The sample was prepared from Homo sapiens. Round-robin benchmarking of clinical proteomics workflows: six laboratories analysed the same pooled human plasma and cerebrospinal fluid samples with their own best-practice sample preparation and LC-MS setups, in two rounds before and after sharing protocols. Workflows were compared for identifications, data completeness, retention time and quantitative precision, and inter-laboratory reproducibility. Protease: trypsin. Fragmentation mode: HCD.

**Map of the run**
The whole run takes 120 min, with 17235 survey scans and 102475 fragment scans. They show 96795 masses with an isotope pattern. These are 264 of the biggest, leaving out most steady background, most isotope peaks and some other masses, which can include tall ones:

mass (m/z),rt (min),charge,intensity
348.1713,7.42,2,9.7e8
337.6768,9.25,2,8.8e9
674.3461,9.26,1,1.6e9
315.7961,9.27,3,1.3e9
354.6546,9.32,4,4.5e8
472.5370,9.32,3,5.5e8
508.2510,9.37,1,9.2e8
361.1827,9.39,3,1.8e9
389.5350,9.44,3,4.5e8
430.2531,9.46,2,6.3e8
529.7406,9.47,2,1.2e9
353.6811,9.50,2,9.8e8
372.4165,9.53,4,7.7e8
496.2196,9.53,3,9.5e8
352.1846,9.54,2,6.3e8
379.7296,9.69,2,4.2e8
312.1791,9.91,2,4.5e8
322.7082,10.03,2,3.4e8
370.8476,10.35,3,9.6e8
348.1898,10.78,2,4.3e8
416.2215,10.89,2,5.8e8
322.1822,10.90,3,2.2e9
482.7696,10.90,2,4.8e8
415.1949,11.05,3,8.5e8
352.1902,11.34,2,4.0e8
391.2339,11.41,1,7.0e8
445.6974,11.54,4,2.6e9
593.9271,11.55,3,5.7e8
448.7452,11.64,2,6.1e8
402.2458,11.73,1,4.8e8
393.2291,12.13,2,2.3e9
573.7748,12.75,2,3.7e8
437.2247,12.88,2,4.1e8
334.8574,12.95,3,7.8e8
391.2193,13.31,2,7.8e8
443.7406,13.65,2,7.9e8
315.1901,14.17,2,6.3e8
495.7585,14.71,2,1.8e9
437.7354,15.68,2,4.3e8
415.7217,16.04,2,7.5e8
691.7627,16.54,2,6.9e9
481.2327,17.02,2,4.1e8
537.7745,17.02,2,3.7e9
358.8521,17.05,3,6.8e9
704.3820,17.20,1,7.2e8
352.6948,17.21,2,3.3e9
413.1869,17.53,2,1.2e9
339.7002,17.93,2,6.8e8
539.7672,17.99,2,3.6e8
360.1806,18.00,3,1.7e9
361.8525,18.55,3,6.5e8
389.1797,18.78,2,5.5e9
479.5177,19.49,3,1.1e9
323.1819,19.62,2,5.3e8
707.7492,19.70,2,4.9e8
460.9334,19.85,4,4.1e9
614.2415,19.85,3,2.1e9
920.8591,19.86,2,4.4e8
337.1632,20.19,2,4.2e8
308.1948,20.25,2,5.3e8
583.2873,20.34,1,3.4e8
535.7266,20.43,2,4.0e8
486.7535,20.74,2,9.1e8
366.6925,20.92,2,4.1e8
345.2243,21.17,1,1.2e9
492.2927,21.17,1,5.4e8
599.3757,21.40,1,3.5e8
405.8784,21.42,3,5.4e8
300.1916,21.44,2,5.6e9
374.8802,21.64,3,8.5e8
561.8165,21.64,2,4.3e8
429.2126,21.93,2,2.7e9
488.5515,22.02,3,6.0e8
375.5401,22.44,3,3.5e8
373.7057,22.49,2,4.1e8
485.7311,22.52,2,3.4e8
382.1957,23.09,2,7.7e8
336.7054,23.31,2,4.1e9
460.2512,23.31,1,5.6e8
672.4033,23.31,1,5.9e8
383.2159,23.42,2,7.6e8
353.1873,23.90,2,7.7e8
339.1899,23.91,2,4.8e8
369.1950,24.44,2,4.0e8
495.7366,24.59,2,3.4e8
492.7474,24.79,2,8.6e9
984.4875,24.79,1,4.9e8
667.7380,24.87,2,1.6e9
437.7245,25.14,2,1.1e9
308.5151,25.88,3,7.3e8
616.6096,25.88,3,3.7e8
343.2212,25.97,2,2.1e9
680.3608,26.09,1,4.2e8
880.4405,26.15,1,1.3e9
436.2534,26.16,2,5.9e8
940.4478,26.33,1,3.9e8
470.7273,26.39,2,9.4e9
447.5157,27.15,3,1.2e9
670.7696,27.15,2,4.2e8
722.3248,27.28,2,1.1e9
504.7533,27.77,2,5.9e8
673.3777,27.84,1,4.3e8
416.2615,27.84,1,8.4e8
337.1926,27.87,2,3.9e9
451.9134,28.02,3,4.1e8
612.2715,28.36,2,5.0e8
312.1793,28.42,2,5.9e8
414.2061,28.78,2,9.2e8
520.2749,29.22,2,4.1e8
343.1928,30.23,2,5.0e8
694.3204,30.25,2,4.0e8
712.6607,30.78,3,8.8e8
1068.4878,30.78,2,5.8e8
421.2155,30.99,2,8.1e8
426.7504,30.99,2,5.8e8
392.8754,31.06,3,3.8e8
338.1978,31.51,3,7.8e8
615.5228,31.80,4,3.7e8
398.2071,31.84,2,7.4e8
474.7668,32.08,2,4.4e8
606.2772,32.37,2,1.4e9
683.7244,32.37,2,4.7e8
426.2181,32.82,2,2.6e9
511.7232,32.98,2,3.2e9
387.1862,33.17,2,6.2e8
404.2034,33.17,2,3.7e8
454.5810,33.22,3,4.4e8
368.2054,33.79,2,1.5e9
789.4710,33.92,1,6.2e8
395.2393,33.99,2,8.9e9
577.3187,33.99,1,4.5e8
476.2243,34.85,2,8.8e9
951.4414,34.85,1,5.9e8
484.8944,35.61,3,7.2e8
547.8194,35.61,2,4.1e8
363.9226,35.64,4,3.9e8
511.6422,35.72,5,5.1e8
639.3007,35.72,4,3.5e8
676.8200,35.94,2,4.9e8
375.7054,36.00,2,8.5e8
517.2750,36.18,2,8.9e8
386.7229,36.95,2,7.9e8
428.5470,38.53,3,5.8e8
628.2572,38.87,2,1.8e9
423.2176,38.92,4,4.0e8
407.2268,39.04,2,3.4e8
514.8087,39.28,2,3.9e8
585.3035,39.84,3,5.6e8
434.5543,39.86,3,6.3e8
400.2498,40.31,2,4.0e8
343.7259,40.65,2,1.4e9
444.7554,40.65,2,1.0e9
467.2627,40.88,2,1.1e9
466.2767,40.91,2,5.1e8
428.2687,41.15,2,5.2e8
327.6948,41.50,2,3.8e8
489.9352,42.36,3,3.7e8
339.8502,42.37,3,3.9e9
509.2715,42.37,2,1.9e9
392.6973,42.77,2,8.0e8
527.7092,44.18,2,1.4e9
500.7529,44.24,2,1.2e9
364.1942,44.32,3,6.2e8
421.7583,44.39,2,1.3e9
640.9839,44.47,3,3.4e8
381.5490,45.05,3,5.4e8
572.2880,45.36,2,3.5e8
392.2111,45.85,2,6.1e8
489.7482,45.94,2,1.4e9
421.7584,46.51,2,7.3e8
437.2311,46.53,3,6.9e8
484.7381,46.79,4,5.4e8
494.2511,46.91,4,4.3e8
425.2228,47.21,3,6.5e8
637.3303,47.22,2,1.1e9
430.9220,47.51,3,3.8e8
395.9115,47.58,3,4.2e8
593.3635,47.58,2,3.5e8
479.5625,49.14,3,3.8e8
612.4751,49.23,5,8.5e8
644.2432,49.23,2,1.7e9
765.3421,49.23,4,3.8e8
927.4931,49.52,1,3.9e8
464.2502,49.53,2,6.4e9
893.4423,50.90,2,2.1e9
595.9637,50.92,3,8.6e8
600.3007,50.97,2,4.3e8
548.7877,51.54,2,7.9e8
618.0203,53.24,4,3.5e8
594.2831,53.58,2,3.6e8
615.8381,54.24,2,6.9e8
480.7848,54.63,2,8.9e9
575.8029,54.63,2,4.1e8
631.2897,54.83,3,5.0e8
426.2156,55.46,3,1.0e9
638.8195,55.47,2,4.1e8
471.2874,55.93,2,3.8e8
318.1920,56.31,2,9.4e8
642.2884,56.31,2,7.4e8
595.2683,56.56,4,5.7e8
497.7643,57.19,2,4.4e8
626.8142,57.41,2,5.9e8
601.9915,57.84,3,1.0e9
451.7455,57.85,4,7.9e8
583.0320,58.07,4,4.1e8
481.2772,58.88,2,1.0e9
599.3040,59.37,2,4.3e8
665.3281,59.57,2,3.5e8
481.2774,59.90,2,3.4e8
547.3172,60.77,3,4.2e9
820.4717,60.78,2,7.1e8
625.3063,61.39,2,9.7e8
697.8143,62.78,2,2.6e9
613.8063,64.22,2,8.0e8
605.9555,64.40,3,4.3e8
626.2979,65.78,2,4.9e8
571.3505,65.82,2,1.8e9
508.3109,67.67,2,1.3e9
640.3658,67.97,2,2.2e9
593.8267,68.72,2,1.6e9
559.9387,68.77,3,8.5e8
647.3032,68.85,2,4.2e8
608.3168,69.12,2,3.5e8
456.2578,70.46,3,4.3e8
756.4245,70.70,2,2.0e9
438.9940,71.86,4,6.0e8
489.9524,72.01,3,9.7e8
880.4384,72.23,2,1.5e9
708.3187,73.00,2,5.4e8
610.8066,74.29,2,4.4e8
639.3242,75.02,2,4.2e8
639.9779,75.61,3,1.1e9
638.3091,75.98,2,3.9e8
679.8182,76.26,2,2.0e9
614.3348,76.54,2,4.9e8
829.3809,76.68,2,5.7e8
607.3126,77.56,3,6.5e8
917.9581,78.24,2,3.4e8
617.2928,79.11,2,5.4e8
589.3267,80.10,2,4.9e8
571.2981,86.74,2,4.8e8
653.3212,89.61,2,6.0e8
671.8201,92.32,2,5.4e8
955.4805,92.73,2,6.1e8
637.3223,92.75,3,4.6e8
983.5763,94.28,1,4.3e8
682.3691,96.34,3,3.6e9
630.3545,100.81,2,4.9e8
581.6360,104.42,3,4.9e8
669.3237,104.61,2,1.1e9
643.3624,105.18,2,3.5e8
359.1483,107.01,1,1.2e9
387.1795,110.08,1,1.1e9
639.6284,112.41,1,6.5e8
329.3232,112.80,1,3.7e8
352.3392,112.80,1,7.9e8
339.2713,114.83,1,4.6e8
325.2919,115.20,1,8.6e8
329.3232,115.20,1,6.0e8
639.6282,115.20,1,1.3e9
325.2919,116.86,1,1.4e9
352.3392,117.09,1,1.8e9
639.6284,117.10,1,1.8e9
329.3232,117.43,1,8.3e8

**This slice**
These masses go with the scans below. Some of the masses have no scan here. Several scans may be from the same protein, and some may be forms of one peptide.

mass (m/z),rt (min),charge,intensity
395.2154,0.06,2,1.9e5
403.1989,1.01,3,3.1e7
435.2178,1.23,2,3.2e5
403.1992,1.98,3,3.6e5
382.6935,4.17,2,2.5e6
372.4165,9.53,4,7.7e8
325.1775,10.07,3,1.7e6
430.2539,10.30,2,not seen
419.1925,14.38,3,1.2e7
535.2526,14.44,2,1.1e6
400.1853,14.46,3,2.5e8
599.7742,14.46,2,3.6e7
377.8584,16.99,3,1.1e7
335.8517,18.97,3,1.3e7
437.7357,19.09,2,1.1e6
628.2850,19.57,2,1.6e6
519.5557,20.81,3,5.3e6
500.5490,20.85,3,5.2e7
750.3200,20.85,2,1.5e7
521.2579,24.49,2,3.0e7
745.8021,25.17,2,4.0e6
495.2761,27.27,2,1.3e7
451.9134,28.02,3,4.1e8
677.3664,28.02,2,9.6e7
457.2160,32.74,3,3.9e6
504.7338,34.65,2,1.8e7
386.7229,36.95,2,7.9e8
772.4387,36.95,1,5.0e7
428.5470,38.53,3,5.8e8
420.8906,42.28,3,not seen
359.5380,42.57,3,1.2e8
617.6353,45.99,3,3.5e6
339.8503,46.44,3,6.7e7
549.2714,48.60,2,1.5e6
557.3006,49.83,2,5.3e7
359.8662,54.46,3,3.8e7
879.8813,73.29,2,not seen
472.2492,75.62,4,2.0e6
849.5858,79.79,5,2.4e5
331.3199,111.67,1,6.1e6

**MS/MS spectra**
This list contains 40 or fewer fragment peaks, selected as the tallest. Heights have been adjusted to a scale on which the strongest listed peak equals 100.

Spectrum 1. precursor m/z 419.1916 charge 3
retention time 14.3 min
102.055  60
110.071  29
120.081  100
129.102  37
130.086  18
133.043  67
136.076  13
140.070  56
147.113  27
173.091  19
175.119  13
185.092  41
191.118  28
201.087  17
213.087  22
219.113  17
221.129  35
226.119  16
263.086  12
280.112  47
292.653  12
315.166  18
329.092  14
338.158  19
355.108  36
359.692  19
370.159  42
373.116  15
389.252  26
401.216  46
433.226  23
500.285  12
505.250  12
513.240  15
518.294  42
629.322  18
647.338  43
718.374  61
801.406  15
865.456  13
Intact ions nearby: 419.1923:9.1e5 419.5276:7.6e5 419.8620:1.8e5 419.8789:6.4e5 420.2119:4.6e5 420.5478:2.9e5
Possible sequences:
- ETC(cam)FAEEGK(cam)K (moderate, 75%)
Source protein: Albumin (ALB, P02768), if the peptide is right
Labelled peaks: [(120.081, "F immonium"), (133.043, "C(cam) immonium"), (718.374, "y6"), (102.055, "a1"), (647.338, "y5"), (518.294, "y4"), (129.102, "y1-H2O"), (191.118, "internal FA-CO"), (147.113, "y1"), (389.252, "y3"), (433.226, "y7 2+"), (213.087, "b2-H2O"), (173.091, "internal AE-CO"), (359.692, "y6 2+"), (130.086, "y1-NH3"), (629.322, "y5-H2O"), (315.166, "y5-H2O 2+"), (219.113, "internal FA"), (201.087, "internal AE"), (513.240, "y8 2+"), (373.116, "b3-H2O"), (500.285, "y4-H2O")]

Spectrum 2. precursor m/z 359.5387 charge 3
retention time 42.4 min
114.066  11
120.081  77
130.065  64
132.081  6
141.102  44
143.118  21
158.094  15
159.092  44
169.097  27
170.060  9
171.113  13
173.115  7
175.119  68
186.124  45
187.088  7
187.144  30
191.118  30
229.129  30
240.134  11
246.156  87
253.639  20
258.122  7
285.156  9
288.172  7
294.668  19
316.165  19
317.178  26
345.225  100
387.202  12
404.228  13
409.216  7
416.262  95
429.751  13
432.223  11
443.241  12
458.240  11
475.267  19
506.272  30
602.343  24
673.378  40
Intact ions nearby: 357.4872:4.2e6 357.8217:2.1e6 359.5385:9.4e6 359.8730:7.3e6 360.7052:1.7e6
Possible sequences:
- AFK(cam)AWAVAR (moderate, 80%)
- (cam)-AFKAWAVAR (very low, 5%)
The site of the modification is ambiguous.
Source protein: Albumin (ALB, P02768)
Labelled peaks (best match): [(345.225, "y3"), (416.262, "y4"), (246.156, "y2"), (120.081, "F immonium"), (175.119, "y1"), (159.092, "W immonium"), (673.378, "y6"), (229.129, "y2-NH3"), (191.118, "a2"), (602.343, "y5"), (143.118, "internal AV-CO"), (475.267, "b4"), (158.094, "y1-NH3"), (429.751, "y7 2+"), (404.228, "b3"), (171.113, "internal AV"), (443.241, "internal K(cam)AW"), (387.202, "b3-NH3"), (458.240, "b4-NH3"), (258.122, "internal AW"), (173.115, "y3 2+")]

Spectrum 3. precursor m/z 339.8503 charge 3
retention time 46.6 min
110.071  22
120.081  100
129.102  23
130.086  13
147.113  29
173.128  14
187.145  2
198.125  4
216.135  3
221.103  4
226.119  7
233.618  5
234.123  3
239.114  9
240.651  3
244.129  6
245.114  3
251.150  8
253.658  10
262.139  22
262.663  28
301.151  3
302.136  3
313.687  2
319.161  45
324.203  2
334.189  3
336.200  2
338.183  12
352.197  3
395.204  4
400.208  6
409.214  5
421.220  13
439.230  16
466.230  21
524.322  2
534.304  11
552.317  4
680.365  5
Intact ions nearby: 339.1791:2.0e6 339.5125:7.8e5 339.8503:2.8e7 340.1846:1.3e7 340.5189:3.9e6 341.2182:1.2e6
Possible sequences:
- SLHTLFGDK (very high, 99%)
Source protein: Albumin (ALB, P02768)
Labelled peaks: [(120.081, "F immonium"), (319.161, "y3"), (147.113, "y1"), (129.102, "y1-H2O"), (110.071, "H immonium"), (262.139, "y2"), (466.230, "y4"), (439.230, "b4"), (173.128, "a2"), (421.220, "b4-H2O"), (130.086, "y1-NH3"), (338.183, "b3"), (534.304, "b5-H2O"), (239.114, "internal HT"), (251.150, "internal LH"), (244.129, "y2-H2O"), (400.208, "y7-H2O 2+"), (233.618, "y4 2+"), (409.214, "y7 2+"), (680.365, "y6"), (221.103, "internal HT-H2O"), (552.317, "b5"), (245.114, "y2-NH3"), (301.151, "y3-H2O"), (352.197, "internal LHT"), (334.189, "internal LHT-H2O"), (302.136, "y3-NH3"), (524.322, "a5")]

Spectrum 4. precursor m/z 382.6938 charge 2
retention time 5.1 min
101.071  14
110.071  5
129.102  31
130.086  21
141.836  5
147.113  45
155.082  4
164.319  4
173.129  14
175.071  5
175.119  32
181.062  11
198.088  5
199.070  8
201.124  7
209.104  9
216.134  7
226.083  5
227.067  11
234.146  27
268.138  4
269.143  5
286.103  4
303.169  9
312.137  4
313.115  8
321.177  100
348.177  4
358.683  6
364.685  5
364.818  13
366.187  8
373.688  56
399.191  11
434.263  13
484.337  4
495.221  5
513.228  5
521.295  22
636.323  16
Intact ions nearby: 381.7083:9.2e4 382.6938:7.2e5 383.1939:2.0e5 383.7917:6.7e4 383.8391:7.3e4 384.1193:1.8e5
Possible sequences:
- QDSISSK (very high, 99%)
Source protein: Albumin (ALB, P02768) (or a close relative)
Labelled peaks: [(321.177, "y3"), (373.688, "prec-H2O 2+"), (147.113, "y1"), (129.102, "y1-H2O"), (234.146, "y2"), (521.295, "y5"), (130.086, "y1-NH3"), (636.323, "y6"), (101.071, "a1"), (173.129, "internal SI-CO"), (434.263, "y4"), (227.067, "b2-NH3"), (303.169, "y3-H2O"), (313.115, "b3-H2O"), (216.134, "y2-H2O"), (201.124, "internal SI"), (226.083, "b2-H2O"), (513.228, "b5-H2O"), (175.071, "internal SS")]

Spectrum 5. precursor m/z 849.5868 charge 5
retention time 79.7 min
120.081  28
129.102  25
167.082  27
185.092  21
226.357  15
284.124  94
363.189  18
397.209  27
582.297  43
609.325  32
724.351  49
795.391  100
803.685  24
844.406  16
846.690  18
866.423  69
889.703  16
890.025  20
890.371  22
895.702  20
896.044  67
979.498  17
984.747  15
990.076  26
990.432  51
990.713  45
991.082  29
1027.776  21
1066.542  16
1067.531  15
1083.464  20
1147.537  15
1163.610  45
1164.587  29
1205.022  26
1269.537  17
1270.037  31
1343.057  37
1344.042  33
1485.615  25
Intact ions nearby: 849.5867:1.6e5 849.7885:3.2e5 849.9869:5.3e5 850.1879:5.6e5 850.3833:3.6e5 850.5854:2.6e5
Possible sequences:
- EC(cam)C(cam)EKPLLEKSHC(cam)IAEVEN(-nh3)DEMPADLPSLAADFVESK (very low, 30%)
Source protein: Albumin (ALB, P02768), if the peptide is right
Labelled peaks: [(795.391, "y7"), (284.124, "internal PAD"), (866.423, "y8"), (724.351, "y6"), (1163.610, "y11"), (582.297, "y11 2+"), (1343.057, "b22 2+"), (609.325, "y5"), (120.081, "F immonium"), (397.209, "internal PADL"), (167.082, "internal PS-H2O"), (990.076, "b25 3+"), (129.102, "y1-H2O"), (185.092, "internal PS"), (1027.776, "b26 3+"), (895.702, "b22 3+"), (363.189, "y3"), (979.498, "y9"), (1066.542, "y10"), (1147.537, "y31 3+")]

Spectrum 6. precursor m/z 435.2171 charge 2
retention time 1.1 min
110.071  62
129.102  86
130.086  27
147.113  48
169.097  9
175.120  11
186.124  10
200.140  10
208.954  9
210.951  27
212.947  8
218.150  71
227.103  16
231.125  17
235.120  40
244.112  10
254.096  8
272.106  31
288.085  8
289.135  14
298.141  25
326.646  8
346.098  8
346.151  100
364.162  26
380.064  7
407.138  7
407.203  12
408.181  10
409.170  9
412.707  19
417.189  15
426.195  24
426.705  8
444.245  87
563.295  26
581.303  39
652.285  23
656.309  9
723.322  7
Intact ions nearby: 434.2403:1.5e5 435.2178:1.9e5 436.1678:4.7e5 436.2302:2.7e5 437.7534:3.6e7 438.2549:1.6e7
Possible sequences:
- C(cam)KHPEAK (high, 95%)
Source protein: Albumin (ALB, P02768)
Labelled peaks: [(346.151, "internal HPE-H2O"), (444.245, "y4"), (129.102, "y1-H2O"), (218.150, "y2"), (110.071, "H immonium"), (147.113, "y1"), (235.120, "internal HP"), (581.303, "y5"), (272.106, "b2-NH3"), (130.086, "y1-NH3"), (563.295, "y5-H2O"), (364.162, "internal HPE"), (298.141, "internal PEA"), (426.195, "b3"), (652.285, "b5"), (227.103, "internal PE"), (289.135, "b2"), (200.140, "y2-H2O"), (408.181, "b3-H2O"), (409.170, "b3-NH3"), (426.705, "prec-NH3 2+"), (326.646, "b5 2+"), (723.322, "b6")]

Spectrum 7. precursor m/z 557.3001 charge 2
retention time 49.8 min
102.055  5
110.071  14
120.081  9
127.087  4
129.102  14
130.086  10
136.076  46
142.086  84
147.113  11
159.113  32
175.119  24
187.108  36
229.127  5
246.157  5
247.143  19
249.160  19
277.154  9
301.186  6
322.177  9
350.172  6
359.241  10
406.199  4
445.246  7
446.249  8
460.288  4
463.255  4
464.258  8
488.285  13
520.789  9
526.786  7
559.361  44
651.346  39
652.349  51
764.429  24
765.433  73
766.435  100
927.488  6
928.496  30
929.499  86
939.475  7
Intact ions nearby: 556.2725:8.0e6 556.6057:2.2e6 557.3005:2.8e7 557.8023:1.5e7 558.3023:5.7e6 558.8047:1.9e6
Possible sequences:
- K(cm)YLYEIAR (moderate, 75%)
Source protein: Albumin (ALB, P02768), if the peptide is right
Labelled peaks: [(136.076, "Y immonium"), (651.346, "y5"), (159.113, "a1"), (764.429, "y6"), (175.119, "y1"), (488.285, "y4"), (359.241, "y3"), (322.177, "a2"), (939.475, "b7"), (445.246, "b3-H2O"), (927.488, "y7"), (350.172, "b2"), (229.127, "y2-NH3"), (246.157, "y2"), (102.055, "E immonium"), (406.199, "internal LYE"), (463.255, "b3")]

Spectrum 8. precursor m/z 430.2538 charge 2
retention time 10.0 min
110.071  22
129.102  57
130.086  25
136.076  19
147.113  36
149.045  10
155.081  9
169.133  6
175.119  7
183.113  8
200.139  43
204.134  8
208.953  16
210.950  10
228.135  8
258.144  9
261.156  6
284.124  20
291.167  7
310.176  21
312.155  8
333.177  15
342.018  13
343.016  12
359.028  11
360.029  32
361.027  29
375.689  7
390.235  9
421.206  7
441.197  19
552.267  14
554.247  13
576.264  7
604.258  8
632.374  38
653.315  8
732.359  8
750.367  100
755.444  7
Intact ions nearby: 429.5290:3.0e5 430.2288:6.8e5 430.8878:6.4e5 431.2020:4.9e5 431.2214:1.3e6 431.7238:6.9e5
Possible sequences:
- NLGK(cam)VGSK (moderate, 65%)
Source protein: Albumin (ALB, P02768), if the peptide is right
Labelled peaks: [(129.102, "y1-H2O"), (200.139, "a2"), (632.374, "y6"), (147.113, "y1"), (130.086, "y1-NH3"), (390.235, "y4"), (228.135, "b2"), (291.167, "y3")]

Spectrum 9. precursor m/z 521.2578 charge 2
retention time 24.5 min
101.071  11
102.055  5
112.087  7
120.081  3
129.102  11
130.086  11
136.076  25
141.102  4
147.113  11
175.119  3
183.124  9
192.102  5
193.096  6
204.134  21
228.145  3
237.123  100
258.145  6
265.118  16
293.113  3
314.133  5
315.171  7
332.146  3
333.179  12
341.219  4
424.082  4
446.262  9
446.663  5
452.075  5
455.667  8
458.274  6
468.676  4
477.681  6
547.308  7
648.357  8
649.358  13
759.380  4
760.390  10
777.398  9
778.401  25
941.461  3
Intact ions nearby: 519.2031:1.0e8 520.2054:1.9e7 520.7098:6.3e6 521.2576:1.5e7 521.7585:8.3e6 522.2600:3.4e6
Possible sequences:
- TYETTLE(cam)K (moderate, 75%)
Source protein: Albumin (ALB, P02768), if the peptide is right
Labelled peaks: [(237.123, "a2"), (136.076, "Y immonium"), (265.118, "b2"), (333.179, "y2"), (147.113, "y1"), (130.086, "y1-NH3"), (129.102, "y1-H2O"), (777.398, "y6"), (446.262, "y3"), (648.357, "y5"), (547.308, "y4"), (314.133, "internal ETT-H2O"), (102.055, "E immonium"), (759.380, "y6-H2O"), (332.146, "internal ETT"), (293.113, "internal YE")]

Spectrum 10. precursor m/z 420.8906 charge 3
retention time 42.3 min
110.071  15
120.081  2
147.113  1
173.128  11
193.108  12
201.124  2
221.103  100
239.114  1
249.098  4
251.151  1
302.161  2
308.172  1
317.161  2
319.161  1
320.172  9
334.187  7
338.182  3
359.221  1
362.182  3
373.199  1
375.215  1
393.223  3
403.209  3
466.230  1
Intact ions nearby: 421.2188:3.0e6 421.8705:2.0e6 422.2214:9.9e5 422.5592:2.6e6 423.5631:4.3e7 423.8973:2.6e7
Against scan 3, this peptide measures about 243.12 Da heavier. Shared peaks include that scan's y1, y3 and y4.
Possible sequences:
- DKSLHTLFGDK (low, 60%)
Source protein: Albumin (ALB, P02768), if the peptide is right
Labelled peaks: [(110.071, "H immonium"), (120.081, "F immonium"), (319.161, "y3"), (147.113, "y1"), (466.230, "y4")]

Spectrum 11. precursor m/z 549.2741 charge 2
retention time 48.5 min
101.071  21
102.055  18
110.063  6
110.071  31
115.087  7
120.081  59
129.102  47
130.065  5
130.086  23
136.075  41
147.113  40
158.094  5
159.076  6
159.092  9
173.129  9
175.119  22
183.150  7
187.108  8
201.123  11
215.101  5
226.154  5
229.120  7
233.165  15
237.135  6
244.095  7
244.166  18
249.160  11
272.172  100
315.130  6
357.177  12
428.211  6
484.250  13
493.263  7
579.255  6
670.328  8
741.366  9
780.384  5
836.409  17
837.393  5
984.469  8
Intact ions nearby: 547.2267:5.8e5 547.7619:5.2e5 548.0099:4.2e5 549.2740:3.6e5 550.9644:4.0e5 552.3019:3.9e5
Possible sequences:
- LDQAWPDPR (very high, 99%)
Source protein: Semaphorin-3G (SEMA3G, Q9NS98)
Labelled peaks: [(272.172, "y2"), (175.119, "y1"), (101.071, "Q immonium"), (484.250, "y4"), (357.177, "b3"), (201.123, "a2"), (741.366, "y6"), (159.092, "W immonium"), (670.328, "y5"), (229.120, "b2"), (428.211, "b4"), (315.130, "internal DQA"), (158.094, "y1-NH3")]

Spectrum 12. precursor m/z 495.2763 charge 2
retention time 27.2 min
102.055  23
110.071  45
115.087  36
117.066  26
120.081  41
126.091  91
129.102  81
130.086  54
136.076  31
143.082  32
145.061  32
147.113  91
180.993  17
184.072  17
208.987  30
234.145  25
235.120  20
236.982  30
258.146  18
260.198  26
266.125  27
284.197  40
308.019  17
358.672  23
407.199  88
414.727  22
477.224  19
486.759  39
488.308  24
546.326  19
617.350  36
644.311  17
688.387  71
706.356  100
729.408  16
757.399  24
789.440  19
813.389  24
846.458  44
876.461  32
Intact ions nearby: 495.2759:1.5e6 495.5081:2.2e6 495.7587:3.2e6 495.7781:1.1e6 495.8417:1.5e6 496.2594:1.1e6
Possible sequences:
- LK(ac)C(cam)ASLQK (moderate, 80%)
- (ac)-LKC(cam)ASLQK (very low, 5%)
The site of the modification is ambiguous.
Source protein: Albumin (ALB, P02768)
Labelled peaks (best match): [(706.356, "y6"), (126.091, "K(ac)-NH3 immonium"), (147.113, "y1"), (129.102, "y1-H2O"), (130.086, "y1-NH3"), (284.197, "b2"), (486.759, "prec-NH3 2+"), (876.461, "y7"), (546.326, "y5"), (258.146, "y2-NH3")]

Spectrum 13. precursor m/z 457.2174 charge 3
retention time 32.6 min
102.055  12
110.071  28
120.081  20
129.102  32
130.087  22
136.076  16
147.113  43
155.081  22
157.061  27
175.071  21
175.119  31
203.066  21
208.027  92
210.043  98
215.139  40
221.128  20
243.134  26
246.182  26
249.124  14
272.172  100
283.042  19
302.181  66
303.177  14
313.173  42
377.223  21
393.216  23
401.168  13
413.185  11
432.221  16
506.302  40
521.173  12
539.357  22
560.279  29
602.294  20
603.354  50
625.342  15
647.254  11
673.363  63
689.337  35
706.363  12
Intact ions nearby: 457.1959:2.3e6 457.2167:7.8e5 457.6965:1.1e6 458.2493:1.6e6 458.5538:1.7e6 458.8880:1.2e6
Possible sequences:
- SDSDQSLLHDPR (high, 90%)
Source protein: Semaphorin-3G (SEMA3G, Q9NS98)
Labelled peaks: [(272.172, "y2"), (175.119, "y1"), (110.071, "H immonium"), (203.066, "b2"), (175.071, "a2")]

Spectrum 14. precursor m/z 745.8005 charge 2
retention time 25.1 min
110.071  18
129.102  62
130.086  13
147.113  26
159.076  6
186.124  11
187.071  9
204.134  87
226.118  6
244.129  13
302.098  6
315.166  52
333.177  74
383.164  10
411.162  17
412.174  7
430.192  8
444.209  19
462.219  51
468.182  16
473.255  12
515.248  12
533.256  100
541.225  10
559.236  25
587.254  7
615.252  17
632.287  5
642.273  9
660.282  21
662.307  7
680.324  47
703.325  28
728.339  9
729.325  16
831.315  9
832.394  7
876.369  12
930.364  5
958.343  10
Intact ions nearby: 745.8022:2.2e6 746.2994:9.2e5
Possible sequences:
- ADDKETC(triox)FAEEGK (high, 90%)
Source protein: Albumin (ALB, P02768)
Labelled peaks: [(533.256, "y5"), (204.134, "y2"), (333.177, "y3"), (129.102, "y1-H2O"), (315.166, "y3-H2O"), (462.219, "y4"), (680.324, "y6"), (147.113, "y1"), (559.236, "b5"), (660.282, "b6"), (444.209, "y4-H2O"), (244.129, "internal DK"), (130.086, "y1-NH3"), (515.248, "y5-H2O"), (186.124, "y2-H2O"), (541.225, "b5-H2O"), (958.343, "b8"), (187.071, "b2"), (642.273, "b6-H2O"), (831.315, "y7"), (430.192, "b4"), (662.307, "y6-H2O"), (302.098, "b3"), (159.076, "a2"), (632.287, "a6")]

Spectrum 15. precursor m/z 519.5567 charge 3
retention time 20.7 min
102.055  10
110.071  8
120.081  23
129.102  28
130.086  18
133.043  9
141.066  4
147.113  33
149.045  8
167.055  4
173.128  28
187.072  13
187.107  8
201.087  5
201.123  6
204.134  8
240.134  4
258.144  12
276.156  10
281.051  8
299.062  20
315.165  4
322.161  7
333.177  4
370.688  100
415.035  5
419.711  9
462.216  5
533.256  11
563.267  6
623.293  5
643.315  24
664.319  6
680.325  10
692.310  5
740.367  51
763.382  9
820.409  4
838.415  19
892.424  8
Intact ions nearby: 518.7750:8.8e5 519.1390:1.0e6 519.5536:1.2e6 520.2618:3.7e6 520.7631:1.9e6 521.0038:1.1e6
Relative to scan 14, the neutral mass is about 66.06 Da heavier. The peaks in common include that scan's b2, y1, y2, y3, y4, y5 and y6.
Possible sequences:
- ADDK(cam)ETC(cam)FAEEGK (low, 60%)
- ADDKE(cam)TC(cam)FAEEGK (very low, 5%)
- ADD(cam)KETC(cam)FAEEGK (very low, 5%)
The site of the modification is ambiguous.
Source protein: Albumin (ALB, P02768), if the peptide is right
Labelled peaks (best match): [(147.113, "y1"), (129.102, "y1-H2O"), (120.081, "F immonium"), (130.086, "y1-NH3"), (187.072, "b2"), (533.256, "y5"), (102.055, "E immonium"), (680.325, "y6"), (133.043, "C(cam) immonium"), (204.134, "y2"), (187.107, "y2-NH3"), (462.216, "y4"), (333.177, "y3"), (315.165, "y3-H2O")]

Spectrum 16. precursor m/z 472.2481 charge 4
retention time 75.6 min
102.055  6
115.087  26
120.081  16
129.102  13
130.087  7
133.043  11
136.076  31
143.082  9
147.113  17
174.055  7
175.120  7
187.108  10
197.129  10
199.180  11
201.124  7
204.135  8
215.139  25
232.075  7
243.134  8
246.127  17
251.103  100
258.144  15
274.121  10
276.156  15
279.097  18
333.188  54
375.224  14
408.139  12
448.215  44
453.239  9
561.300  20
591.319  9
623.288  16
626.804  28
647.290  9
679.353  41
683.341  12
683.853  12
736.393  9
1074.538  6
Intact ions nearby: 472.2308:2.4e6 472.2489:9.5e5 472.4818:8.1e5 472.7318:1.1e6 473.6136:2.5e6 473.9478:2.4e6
Possible sequences:
- AAC(cam)LLPK(cm)LDELRDEGK (low, 40%)
Source protein: Albumin (ALB, P02768), if the peptide is right
Labelled peaks: [(679.353, "y11 2+"), (115.087, "a2"), (147.113, "y1"), (129.102, "y1-H2O"), (133.043, "C(cam) immonium"), (187.108, "y2-NH3"), (143.082, "b2"), (453.239, "y11 3+"), (204.135, "y2"), (130.087, "y1-NH3"), (102.055, "E immonium"), (1074.538, "y9")]

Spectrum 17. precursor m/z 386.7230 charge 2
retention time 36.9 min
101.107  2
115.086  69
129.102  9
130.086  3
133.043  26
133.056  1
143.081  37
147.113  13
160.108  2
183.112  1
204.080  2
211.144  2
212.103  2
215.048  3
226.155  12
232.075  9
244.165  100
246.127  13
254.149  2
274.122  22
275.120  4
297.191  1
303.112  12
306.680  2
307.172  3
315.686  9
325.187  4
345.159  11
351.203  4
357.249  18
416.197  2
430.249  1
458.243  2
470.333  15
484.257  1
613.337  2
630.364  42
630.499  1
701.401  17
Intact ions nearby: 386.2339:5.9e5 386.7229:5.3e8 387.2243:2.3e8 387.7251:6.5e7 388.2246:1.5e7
Possible sequences:
- AAC(cam)LLPK (very high, 99%)
Source protein: Albumin (ALB, P02768)
Labelled peaks: [(244.165, "y2"), (115.086, "a2"), (630.364, "y5"), (143.081, "b2"), (133.043, "C(cam) immonium"), (274.122, "internal C(cam)L"), (357.249, "y3"), (701.401, "y6"), (470.333, "y4"), (147.113, "y1"), (246.127, "internal C(cam)L-CO"), (226.155, "y2-H2O"), (303.112, "b3"), (345.159, "internal AC(cam)L"), (129.102, "y1-H2O"), (315.686, "y5 2+"), (232.075, "internal AC(cam)"), (275.120, "a3"), (351.203, "y6 2+"), (307.172, "y5-NH3 2+"), (130.086, "y1-NH3"), (204.080, "internal AC(cam)-CO"), (416.197, "b4"), (613.337, "y5-NH3"), (101.107, "K immonium"), (458.243, "internal AC(cam)LL"), (211.144, "internal LP"), (484.257, "internal C(cam)LLP")]

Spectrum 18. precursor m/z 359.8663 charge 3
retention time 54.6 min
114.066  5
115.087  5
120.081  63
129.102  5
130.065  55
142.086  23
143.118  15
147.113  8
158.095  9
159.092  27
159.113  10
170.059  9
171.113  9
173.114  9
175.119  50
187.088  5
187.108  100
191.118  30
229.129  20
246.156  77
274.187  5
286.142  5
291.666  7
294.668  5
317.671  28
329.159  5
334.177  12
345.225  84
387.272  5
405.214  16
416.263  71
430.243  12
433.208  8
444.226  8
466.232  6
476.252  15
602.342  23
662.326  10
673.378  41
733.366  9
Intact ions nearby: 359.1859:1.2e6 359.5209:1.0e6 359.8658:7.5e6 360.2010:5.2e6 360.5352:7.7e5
Possible sequences:
- AFK(cm)AWAVAR (moderate, 75%)
Source protein: Albumin (ALB, P02768), if the peptide is right
Labelled peaks: [(345.225, "y3"), (246.156, "y2"), (416.263, "y4"), (120.081, "F immonium"), (175.119, "y1"), (673.378, "y6"), (191.118, "a2"), (159.092, "W immonium"), (602.342, "y5"), (229.129, "y2-NH3"), (405.214, "b3"), (476.252, "b4"), (143.118, "internal AV-CO"), (334.177, "internal FK(cm)"), (430.243, "y7 2+"), (662.326, "b5"), (158.095, "y1-NH3"), (733.366, "b6"), (171.113, "internal AV"), (173.114, "y3 2+"), (444.226, "internal K(cm)AW"), (329.159, "internal AWA")]

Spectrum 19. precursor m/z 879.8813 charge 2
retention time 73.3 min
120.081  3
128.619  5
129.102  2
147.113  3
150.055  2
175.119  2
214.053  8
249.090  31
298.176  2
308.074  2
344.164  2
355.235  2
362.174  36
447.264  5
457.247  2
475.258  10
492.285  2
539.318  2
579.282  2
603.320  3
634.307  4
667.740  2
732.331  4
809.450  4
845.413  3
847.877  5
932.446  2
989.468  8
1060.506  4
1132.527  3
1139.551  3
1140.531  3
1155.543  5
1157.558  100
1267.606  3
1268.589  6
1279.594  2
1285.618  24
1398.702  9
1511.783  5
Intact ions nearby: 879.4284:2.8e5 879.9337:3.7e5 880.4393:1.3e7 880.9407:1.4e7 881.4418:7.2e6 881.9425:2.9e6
Possible sequences:
- M(ox)C(cam)TAFHDNEETFLK (moderate, 65%)
Source protein: Albumin (ALB, P02768), if the peptide is right
Labelled peaks: [(847.877, "prec-CH4SO 2+"), (1132.527, "y9"), (120.081, "F immonium"), (147.113, "y1"), (129.102, "y1-H2O"), (308.074, "b2"), (1279.594, "y10"), (667.740, "b11-H2O 2+")]

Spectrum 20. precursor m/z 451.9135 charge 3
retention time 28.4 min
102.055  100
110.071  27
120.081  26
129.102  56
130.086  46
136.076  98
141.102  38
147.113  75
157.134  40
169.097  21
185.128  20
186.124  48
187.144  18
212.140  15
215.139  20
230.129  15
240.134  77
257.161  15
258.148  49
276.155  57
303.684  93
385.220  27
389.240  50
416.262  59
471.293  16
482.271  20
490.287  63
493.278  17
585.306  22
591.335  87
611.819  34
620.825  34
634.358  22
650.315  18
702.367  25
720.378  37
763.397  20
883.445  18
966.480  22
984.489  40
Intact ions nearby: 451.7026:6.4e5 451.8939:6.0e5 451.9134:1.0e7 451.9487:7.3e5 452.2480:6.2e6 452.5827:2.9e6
Possible sequences:
- LAK(cam)TYETTLEK (high, 90%)
Source protein: Albumin (ALB, P02768)
Labelled peaks: [(102.055, "E immonium"), (136.076, "Y immonium"), (591.335, "y5"), (147.113, "y1"), (490.287, "y4"), (276.155, "y2"), (129.102, "y1-H2O"), (389.240, "y3"), (258.148, "y2-H2O"), (130.086, "y1-NH3"), (157.134, "a2"), (984.489, "y8"), (720.378, "y6"), (620.825, "y10 2+"), (611.819, "y10-H2O 2+"), (702.367, "y6-H2O"), (585.306, "y9 2+"), (634.358, "b5"), (966.480, "y8-H2O"), (215.139, "internal TL"), (185.128, "b2"), (763.397, "b6"), (883.445, "y7"), (187.144, "internal TL-CO"), (471.293, "b4"), (257.161, "internal AK(cam)")]

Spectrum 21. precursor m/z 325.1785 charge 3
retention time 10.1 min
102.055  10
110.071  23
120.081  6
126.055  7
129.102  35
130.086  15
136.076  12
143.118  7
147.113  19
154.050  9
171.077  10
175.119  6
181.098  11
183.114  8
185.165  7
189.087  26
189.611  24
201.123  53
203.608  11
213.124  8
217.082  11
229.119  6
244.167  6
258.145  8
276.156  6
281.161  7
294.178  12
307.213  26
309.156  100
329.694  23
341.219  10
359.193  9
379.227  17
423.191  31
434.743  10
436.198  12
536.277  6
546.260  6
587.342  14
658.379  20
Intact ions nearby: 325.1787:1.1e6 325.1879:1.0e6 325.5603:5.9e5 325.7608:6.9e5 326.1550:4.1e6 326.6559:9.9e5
Possible sequences:
- SEVAHRFK (very high, 99%)
Source protein: Albumin (ALB, P02768)
Labelled peaks: [(129.102, "y1-H2O"), (189.087, "a2"), (329.694, "y5 2+"), (110.071, "H immonium"), (658.379, "y5"), (147.113, "y1"), (379.227, "y6 2+"), (130.086, "y1-NH3"), (587.342, "y4"), (294.178, "y2"), (217.082, "b2"), (434.743, "y7-H2O 2+"), (102.055, "E immonium"), (120.081, "F immonium")]

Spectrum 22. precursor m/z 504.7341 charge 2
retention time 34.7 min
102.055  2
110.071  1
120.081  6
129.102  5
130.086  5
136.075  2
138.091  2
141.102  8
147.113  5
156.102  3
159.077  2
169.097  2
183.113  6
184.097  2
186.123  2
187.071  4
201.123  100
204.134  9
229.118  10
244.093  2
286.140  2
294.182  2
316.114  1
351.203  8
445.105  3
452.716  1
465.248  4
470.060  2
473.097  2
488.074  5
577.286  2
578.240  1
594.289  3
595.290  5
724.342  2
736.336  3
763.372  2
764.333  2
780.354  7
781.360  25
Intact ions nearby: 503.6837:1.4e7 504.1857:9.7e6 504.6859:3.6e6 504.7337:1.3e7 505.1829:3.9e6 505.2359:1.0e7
Possible sequences:
- DLGEENFK(cam) (low, 45%)
- DLGEE(cam)NFK (very low, 10%)
The site of the modification is ambiguous.
Source protein: Albumin (ALB, P02768), if the peptide is right
Labelled peaks (best match): [(201.123, "a2"), (229.118, "b2"), (204.134, "y1"), (351.203, "y2"), (780.354, "y6"), (120.081, "F immonium"), (465.248, "y3"), (187.071, "internal GE"), (594.289, "y4"), (102.055, "E immonium"), (286.140, "b3"), (159.077, "internal GE-CO"), (186.123, "y1-H2O"), (244.093, "internal EN"), (316.114, "internal GEE")]

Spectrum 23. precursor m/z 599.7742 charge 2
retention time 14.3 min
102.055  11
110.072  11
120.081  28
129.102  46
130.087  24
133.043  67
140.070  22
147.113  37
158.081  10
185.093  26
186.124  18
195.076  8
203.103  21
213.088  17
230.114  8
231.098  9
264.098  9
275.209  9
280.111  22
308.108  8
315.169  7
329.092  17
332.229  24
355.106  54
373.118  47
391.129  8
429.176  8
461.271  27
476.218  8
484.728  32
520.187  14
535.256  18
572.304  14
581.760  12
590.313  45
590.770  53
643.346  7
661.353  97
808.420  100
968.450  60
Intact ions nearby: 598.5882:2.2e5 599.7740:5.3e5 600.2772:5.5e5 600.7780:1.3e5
Possible sequences:
- ETC(cam)FAEEGKK (very high, 99%)
Source protein: Albumin (ALB, P02768)
Labelled peaks: [(808.420, "y7"), (661.353, "y6"), (133.043, "C(cam) immonium"), (968.450, "y8"), (590.770, "prec-H2O 2+"), (373.118, "b3-H2O"), (129.102, "y1-H2O"), (590.313, "y5"), (147.113, "y1"), (484.728, "y8 2+"), (120.081, "F immonium"), (461.271, "y4"), (130.087, "y1-NH3"), (332.229, "y3"), (280.111, "internal C(cam)F-CO"), (203.103, "a2"), (186.124, "internal GK"), (535.256, "y9 2+"), (213.088, "b2-H2O"), (520.187, "b4-H2O"), (572.304, "y5-H2O"), (102.055, "a1"), (275.209, "y2"), (231.098, "b2"), (308.108, "internal C(cam)F"), (476.218, "y8-NH3 2+"), (391.129, "b3"), (315.169, "internal EGK"), (643.346, "y6-H2O")]

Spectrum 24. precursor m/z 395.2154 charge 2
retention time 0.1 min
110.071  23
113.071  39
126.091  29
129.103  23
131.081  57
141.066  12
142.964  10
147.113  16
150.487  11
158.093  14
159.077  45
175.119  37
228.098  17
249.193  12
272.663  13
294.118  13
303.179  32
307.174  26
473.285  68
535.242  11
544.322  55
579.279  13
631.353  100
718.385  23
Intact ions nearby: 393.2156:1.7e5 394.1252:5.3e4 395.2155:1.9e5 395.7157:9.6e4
Possible sequences:
- ASSAK(ac)QR (high, 90%)
Source protein: Albumin (ALB, P02768)
Labelled peaks: [(631.353, "y5"), (473.285, "y3"), (131.081, "a2"), (544.322, "y4"), (159.077, "b2"), (175.119, "y1"), (303.179, "y2"), (126.091, "K(ac)-NH3 immonium"), (307.174, "y5-H2O 2+"), (718.385, "y6"), (228.098, "b3-H2O"), (158.093, "y1-NH3"), (272.663, "y4 2+"), (141.066, "b2-H2O")]

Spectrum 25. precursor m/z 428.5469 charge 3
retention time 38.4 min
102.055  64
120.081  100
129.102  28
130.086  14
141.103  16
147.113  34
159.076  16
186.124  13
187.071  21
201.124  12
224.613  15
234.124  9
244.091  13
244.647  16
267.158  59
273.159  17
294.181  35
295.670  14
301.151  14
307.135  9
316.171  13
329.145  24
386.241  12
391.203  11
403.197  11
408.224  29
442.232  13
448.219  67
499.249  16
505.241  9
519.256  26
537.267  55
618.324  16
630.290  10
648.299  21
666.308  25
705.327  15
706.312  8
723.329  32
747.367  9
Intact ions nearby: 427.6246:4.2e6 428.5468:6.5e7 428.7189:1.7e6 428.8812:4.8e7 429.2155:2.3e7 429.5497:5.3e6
Possible sequences:
- (cam)-FKDLGEENFK (low, 55%)
- FK(cam)DLGEENFK (very low, 20%)
The site of the modification is ambiguous.
Source protein: Albumin (ALB, P02768), if the peptide is right
Labelled peaks (best match): [(120.081, "F immonium"), (448.219, "b3"), (102.055, "E immonium"), (537.267, "y4"), (294.181, "y2"), (147.113, "y1"), (723.329, "y6"), (408.224, "y3"), (129.102, "y1-H2O"), (519.256, "y4-H2O"), (666.308, "y5"), (648.299, "y5-H2O"), (187.071, "internal GE"), (618.324, "b5"), (159.076, "internal GE-CO"), (224.613, "b3 2+"), (705.327, "y6-H2O"), (130.086, "y1-NH3"), (301.151, "b5-NH3 2+"), (244.091, "internal EN"), (747.367, "b6")]

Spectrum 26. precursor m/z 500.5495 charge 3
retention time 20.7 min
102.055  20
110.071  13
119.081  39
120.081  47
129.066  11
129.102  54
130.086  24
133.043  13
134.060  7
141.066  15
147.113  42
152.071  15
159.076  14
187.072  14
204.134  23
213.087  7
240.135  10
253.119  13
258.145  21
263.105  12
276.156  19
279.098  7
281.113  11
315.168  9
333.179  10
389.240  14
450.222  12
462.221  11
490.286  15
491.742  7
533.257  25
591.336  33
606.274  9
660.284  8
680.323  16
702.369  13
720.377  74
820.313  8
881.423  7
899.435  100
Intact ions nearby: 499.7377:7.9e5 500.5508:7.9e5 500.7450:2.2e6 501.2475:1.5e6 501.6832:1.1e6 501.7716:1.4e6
Compared with scan 14, the neutral mass is about 9.04 Da heavier. The peaks in common include scan 14's b2, b6, y1, y2, y3, y4, y5 and y6.
Possible sequences:
- ADDKETC(cam)FAEEGK (very high, 99%)
Source protein: Albumin (ALB, P02768)
Labelled peaks: [(129.102, "y1-H2O"), (120.081, "F immonium"), (147.113, "y1"), (533.257, "y5"), (130.086, "y1-NH3"), (204.134, "y2"), (102.055, "E immonium"), (680.323, "y6"), (187.072, "b2"), (159.076, "a2"), (133.043, "C(cam) immonium"), (462.221, "y4"), (333.179, "y3"), (315.168, "y3-H2O"), (660.284, "b6"), (820.313, "b7")]

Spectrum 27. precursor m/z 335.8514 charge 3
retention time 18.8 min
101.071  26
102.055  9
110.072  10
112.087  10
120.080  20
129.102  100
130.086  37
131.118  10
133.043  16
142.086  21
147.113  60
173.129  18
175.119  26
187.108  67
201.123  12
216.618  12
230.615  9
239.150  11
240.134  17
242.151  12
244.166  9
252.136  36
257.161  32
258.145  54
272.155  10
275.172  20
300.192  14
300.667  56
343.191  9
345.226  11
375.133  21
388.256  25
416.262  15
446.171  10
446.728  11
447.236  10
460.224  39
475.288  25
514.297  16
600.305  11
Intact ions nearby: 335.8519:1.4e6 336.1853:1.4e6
Possible sequences:
- LK(cm)C(cam)ASLQK (moderate, 75%)
Source protein: Albumin (ALB, P02768), if the peptide is right
Labelled peaks: [(129.102, "y1-H2O"), (147.113, "y1"), (258.145, "y2-NH3"), (460.224, "b3"), (130.086, "y1-NH3"), (257.161, "y2-H2O"), (101.071, "Q immonium"), (475.288, "y4"), (388.256, "y3"), (142.086, "b2-NH3 2+"), (275.172, "y2"), (133.043, "C(cam) immonium"), (300.192, "b2"), (446.728, "y7 2+"), (230.615, "b3 2+")]

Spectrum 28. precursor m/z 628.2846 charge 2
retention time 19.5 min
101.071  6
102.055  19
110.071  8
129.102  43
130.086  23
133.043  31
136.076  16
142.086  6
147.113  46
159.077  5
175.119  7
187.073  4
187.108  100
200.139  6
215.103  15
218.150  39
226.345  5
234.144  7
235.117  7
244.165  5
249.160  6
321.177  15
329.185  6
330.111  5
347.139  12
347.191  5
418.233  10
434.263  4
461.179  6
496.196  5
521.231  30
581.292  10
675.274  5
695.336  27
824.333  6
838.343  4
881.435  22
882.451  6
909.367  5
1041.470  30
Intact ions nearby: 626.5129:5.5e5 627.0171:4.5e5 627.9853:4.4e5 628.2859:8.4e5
Possible sequences:
- DVC(cam)K(cm)NYAEAK (moderate, 75%)
Source protein: Albumin (ALB, P02768), if the peptide is right
Labelled peaks: [(187.108, "a2"), (147.113, "y1"), (129.102, "y1-H2O"), (218.150, "y2"), (133.043, "C(cam) immonium"), (521.231, "y8 2+"), (1041.470, "y8"), (695.336, "y6"), (130.086, "y1-NH3"), (881.435, "y7"), (102.055, "E immonium"), (136.076, "Y immonium"), (215.103, "b2"), (347.139, "a3"), (418.233, "y4"), (581.292, "y5"), (461.179, "internal C(cam)K(cm)N"), (200.139, "y2-H2O"), (329.185, "y3-H2O"), (675.274, "b5"), (909.367, "b7"), (347.191, "y3"), (838.343, "b6")]

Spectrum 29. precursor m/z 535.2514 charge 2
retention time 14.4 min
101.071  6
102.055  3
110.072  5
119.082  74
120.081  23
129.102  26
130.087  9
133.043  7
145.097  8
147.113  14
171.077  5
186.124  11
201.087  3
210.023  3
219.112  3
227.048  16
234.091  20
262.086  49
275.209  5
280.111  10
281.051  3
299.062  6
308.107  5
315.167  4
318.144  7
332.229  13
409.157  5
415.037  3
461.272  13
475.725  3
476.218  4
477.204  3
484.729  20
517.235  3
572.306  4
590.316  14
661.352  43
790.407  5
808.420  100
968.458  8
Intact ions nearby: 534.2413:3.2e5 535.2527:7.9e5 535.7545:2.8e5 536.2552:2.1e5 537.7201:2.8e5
Compared with scan 23, the neutral mass is about 129.05 Da lighter. The two peak together, so the shorter may have broken off the longer in the ion source. Shared peaks include that scan's y2, y3, y4, y5, y6, y7, y8 and y8 2+. Moved by the same mass: scan 23's b3 to 262.086 (b2 here).
Possible sequences:
- TC(cam)FAEEGKK (very high, 99%)
Source protein: Albumin (ALB, P02768)
Labelled peaks: [(808.420, "y7"), (262.086, "b2"), (661.352, "y6"), (129.102, "y1-H2O"), (120.081, "F immonium"), (484.729, "y8 2+"), (234.091, "a2"), (590.316, "y5"), (147.113, "y1"), (461.272, "y4"), (332.229, "y3"), (186.124, "internal GK"), (280.111, "internal C(cam)F-CO"), (130.087, "y1-NH3"), (968.458, "y8"), (133.043, "C(cam) immonium"), (409.157, "b3"), (790.407, "y7-H2O"), (308.107, "internal C(cam)F"), (275.209, "y2"), (476.218, "y8-NH3 2+"), (572.306, "y5-H2O"), (315.167, "internal EGK"), (201.087, "internal AE"), (475.725, "y8-H2O 2+"), (102.055, "E immonium"), (219.112, "internal FA")]

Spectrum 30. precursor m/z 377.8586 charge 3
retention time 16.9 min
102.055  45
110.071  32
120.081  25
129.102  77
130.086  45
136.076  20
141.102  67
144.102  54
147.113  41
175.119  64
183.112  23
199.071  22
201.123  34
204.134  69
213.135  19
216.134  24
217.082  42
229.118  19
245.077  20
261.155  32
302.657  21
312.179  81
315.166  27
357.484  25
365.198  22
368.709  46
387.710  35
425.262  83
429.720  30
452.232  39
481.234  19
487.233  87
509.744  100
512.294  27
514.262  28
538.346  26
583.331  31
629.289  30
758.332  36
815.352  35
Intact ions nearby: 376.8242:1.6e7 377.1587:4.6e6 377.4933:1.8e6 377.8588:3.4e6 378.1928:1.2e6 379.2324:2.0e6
Possible sequences:
- LDELRD(cam)EGK (low, 45%)
- LDE(cam)LRDEGK (very low, 10%)
- LDELRDE(cam)GK (very low, 10%)
The site of the modification is ambiguous.
Source protein: Albumin (ALB, P02768), if the peptide is right
Labelled peaks (best match): [(509.744, "y8 2+"), (129.102, "y1-H2O"), (204.134, "y2"), (102.055, "E immonium"), (130.086, "y1-NH3"), (147.113, "y1"), (452.232, "y7 2+"), (387.710, "y6 2+"), (201.123, "a2"), (514.262, "internal DELR"), (315.166, "y3-H2O"), (229.118, "b2")]

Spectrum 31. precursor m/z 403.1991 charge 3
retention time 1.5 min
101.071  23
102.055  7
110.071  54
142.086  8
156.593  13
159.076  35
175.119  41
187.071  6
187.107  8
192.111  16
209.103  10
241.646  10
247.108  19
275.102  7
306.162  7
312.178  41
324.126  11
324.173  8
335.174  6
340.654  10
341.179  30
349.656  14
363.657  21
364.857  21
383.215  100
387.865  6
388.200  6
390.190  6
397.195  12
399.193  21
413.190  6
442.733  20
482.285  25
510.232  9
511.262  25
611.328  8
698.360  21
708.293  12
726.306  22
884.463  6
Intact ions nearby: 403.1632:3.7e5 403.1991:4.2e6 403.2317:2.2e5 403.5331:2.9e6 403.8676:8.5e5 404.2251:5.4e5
Possible sequences:
- DAHK(cm)SEVAHR (moderate, 75%)
Source protein: Albumin (ALB, P02768), if the peptide is right
Labelled peaks: [(383.215, "y3"), (110.071, "H immonium"), (312.178, "y2"), (175.119, "y1"), (159.076, "a2"), (341.179, "y8 3+"), (511.262, "y8 2+"), (482.285, "y4"), (726.306, "b6"), (363.657, "b6 2+"), (364.857, "y9 3+"), (698.360, "y6"), (442.733, "y7 2+"), (247.108, "b4-NH3 2+"), (192.111, "y3 2+"), (156.593, "y2 2+"), (397.195, "prec-H2O 3+"), (708.293, "b6-H2O"), (241.646, "y4 2+"), (209.103, "internal AH"), (510.232, "b4"), (611.328, "y5"), (102.055, "E immonium"), (884.463, "y7"), (187.071, "b2"), (413.190, "b7 2+")]

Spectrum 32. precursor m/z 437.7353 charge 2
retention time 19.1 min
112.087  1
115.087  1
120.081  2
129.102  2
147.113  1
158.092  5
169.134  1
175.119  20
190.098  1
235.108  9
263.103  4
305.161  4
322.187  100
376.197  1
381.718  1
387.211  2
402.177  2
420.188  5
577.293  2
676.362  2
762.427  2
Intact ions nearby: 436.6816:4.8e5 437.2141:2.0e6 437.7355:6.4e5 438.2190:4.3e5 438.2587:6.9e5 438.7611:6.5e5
Possible sequences:
- TPVSDRVT (high, 85%)
Source protein: Albumin (ALB, P02768)
Labelled peaks: [(577.293, "y5"), (676.362, "y6"), (387.211, "y7 2+"), (112.087, "R-NH3 immonium")]

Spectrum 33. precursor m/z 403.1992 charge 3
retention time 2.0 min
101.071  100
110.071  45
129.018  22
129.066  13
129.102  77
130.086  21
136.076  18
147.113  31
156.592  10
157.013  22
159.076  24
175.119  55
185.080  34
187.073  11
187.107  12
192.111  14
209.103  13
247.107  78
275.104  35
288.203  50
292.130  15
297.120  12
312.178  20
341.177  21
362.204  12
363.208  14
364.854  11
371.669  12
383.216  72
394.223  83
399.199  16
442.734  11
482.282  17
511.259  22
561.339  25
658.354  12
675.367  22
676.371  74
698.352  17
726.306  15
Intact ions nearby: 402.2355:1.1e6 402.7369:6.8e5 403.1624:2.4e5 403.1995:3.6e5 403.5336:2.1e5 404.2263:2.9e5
Possible sequences:
- DAHK(cm)SEVAHR (moderate, 75%)
Source protein: Albumin (ALB, P02768), if the peptide is right
Labelled peaks: [(247.107, "b4-NH3 2+"), (383.216, "y3"), (175.119, "y1"), (110.071, "H immonium"), (159.076, "a2"), (511.259, "y8 2+"), (341.177, "y8 3+"), (312.178, "y2"), (482.282, "y4"), (698.352, "y6"), (726.306, "b6"), (192.111, "y3 2+"), (364.854, "y9 3+"), (187.073, "b2"), (442.734, "y7 2+"), (156.592, "y2 2+")]

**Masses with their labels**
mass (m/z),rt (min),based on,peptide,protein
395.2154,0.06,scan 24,ASSAK(ac)QR,ALB
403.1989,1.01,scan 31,DAHK(cm)SEVAHR (uncertain),"ALB, if the peptide is right"
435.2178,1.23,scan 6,C(cam)KHPEAK,ALB
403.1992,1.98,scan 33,DAHK(cm)SEVAHR (uncertain),"ALB, if the peptide is right"
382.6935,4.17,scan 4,QDSISSK,ALB (or a close relative)
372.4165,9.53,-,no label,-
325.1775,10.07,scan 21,SEVAHRFK,ALB
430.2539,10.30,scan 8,NLGK(cam)VGSK (uncertain),"ALB, if the peptide is right"
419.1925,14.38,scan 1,ETC(cam)FAEEGK(cam)K (uncertain),"ALB, if the peptide is right"
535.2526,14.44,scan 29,TC(cam)FAEEGKK,ALB
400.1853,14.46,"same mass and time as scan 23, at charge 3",ETC(cam)FAEEGKK,ALB
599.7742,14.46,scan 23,ETC(cam)FAEEGKK,ALB
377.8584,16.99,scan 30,LDELRD(cam)EGK (only a guess),"ALB, if the peptide is right"
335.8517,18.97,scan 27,LK(cm)C(cam)ASLQK (uncertain),"ALB, if the peptide is right"
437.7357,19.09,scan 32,TPVSDRVT,ALB
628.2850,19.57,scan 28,DVC(cam)K(cm)NYAEAK (uncertain),"ALB, if the peptide is right"
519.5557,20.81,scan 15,ADDK(cam)ETC(cam)FAEEGK (uncertain),"ALB, if the peptide is right"
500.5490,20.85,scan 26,ADDKETC(cam)FAEEGK,ALB
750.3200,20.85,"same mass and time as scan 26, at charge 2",ADDKETC(cam)FAEEGK,ALB
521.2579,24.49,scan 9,TYETTLE(cam)K (uncertain),"ALB, if the peptide is right"
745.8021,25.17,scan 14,ADDKETC(triox)FAEEGK,ALB
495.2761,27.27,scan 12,LK(ac)C(cam)ASLQK (site uncertain),ALB
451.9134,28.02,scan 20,LAK(cam)TYETTLEK,ALB
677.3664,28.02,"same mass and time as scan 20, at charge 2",LAK(cam)TYETTLEK,ALB
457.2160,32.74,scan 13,SDSDQSLLHDPR,SEMA3G
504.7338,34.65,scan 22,DLGEENFK(cam) (only a guess),"ALB, if the peptide is right"
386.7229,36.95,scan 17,AAC(cam)LLPK,ALB
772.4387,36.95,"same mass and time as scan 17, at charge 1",AAC(cam)LLPK,ALB
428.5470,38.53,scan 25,(cam)-FKDLGEENFK (uncertain),"ALB, if the peptide is right"
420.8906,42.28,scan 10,DKSLHTLFGDK (uncertain),"ALB, if the peptide is right"
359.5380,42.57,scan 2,AFK(cam)AWAVAR (site uncertain),ALB
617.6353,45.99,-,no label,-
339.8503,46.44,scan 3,SLHTLFGDK,ALB
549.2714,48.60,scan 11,LDQAWPDPR,SEMA3G
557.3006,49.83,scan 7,K(cm)YLYEIAR (uncertain),"ALB, if the peptide is right"
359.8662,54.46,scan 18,AFK(cm)AWAVAR (uncertain),"ALB, if the peptide is right"
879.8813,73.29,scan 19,M(ox)C(cam)TAFHDNEETFLK (uncertain),"ALB, if the peptide is right"
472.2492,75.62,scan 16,AAC(cam)LLPK(cm)LDELRDEGK (only a guess),"ALB, if the peptide is right"
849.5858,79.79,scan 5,EC(cam)C(cam)EKPLLEKSHC(cam)IAEVEN(-nh3)DEMPADLPSLAADFVESK (only a guess),"ALB, if the peptide is right"
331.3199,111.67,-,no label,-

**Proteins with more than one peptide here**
- Scans 2, 3, 4, 6, 12, 14, 17, 20, 21, 23, 24, 26, 29 and 32: 13 peptides of Albumin (ALB, P02768). These scans cover residues 29-36, 89-97, 199-205, 215-229, 234-242, 292-298, 373-383, 462-468, 491-498 and 585-598 of its 609 residues. 1 of the peptides could also come from a close relative. Scans 1, 5, 7, 8, 9, 10, 15, 16, 18, 19, 22, 25, 27, 28, 30, 31 and 33 may belong here too.
- Scans 11 and 13: 2 peptides of Semaphorin-3G (SEMA3G, Q9NS98). These scans cover residues 83-91 and 214-225 of its 782 residues.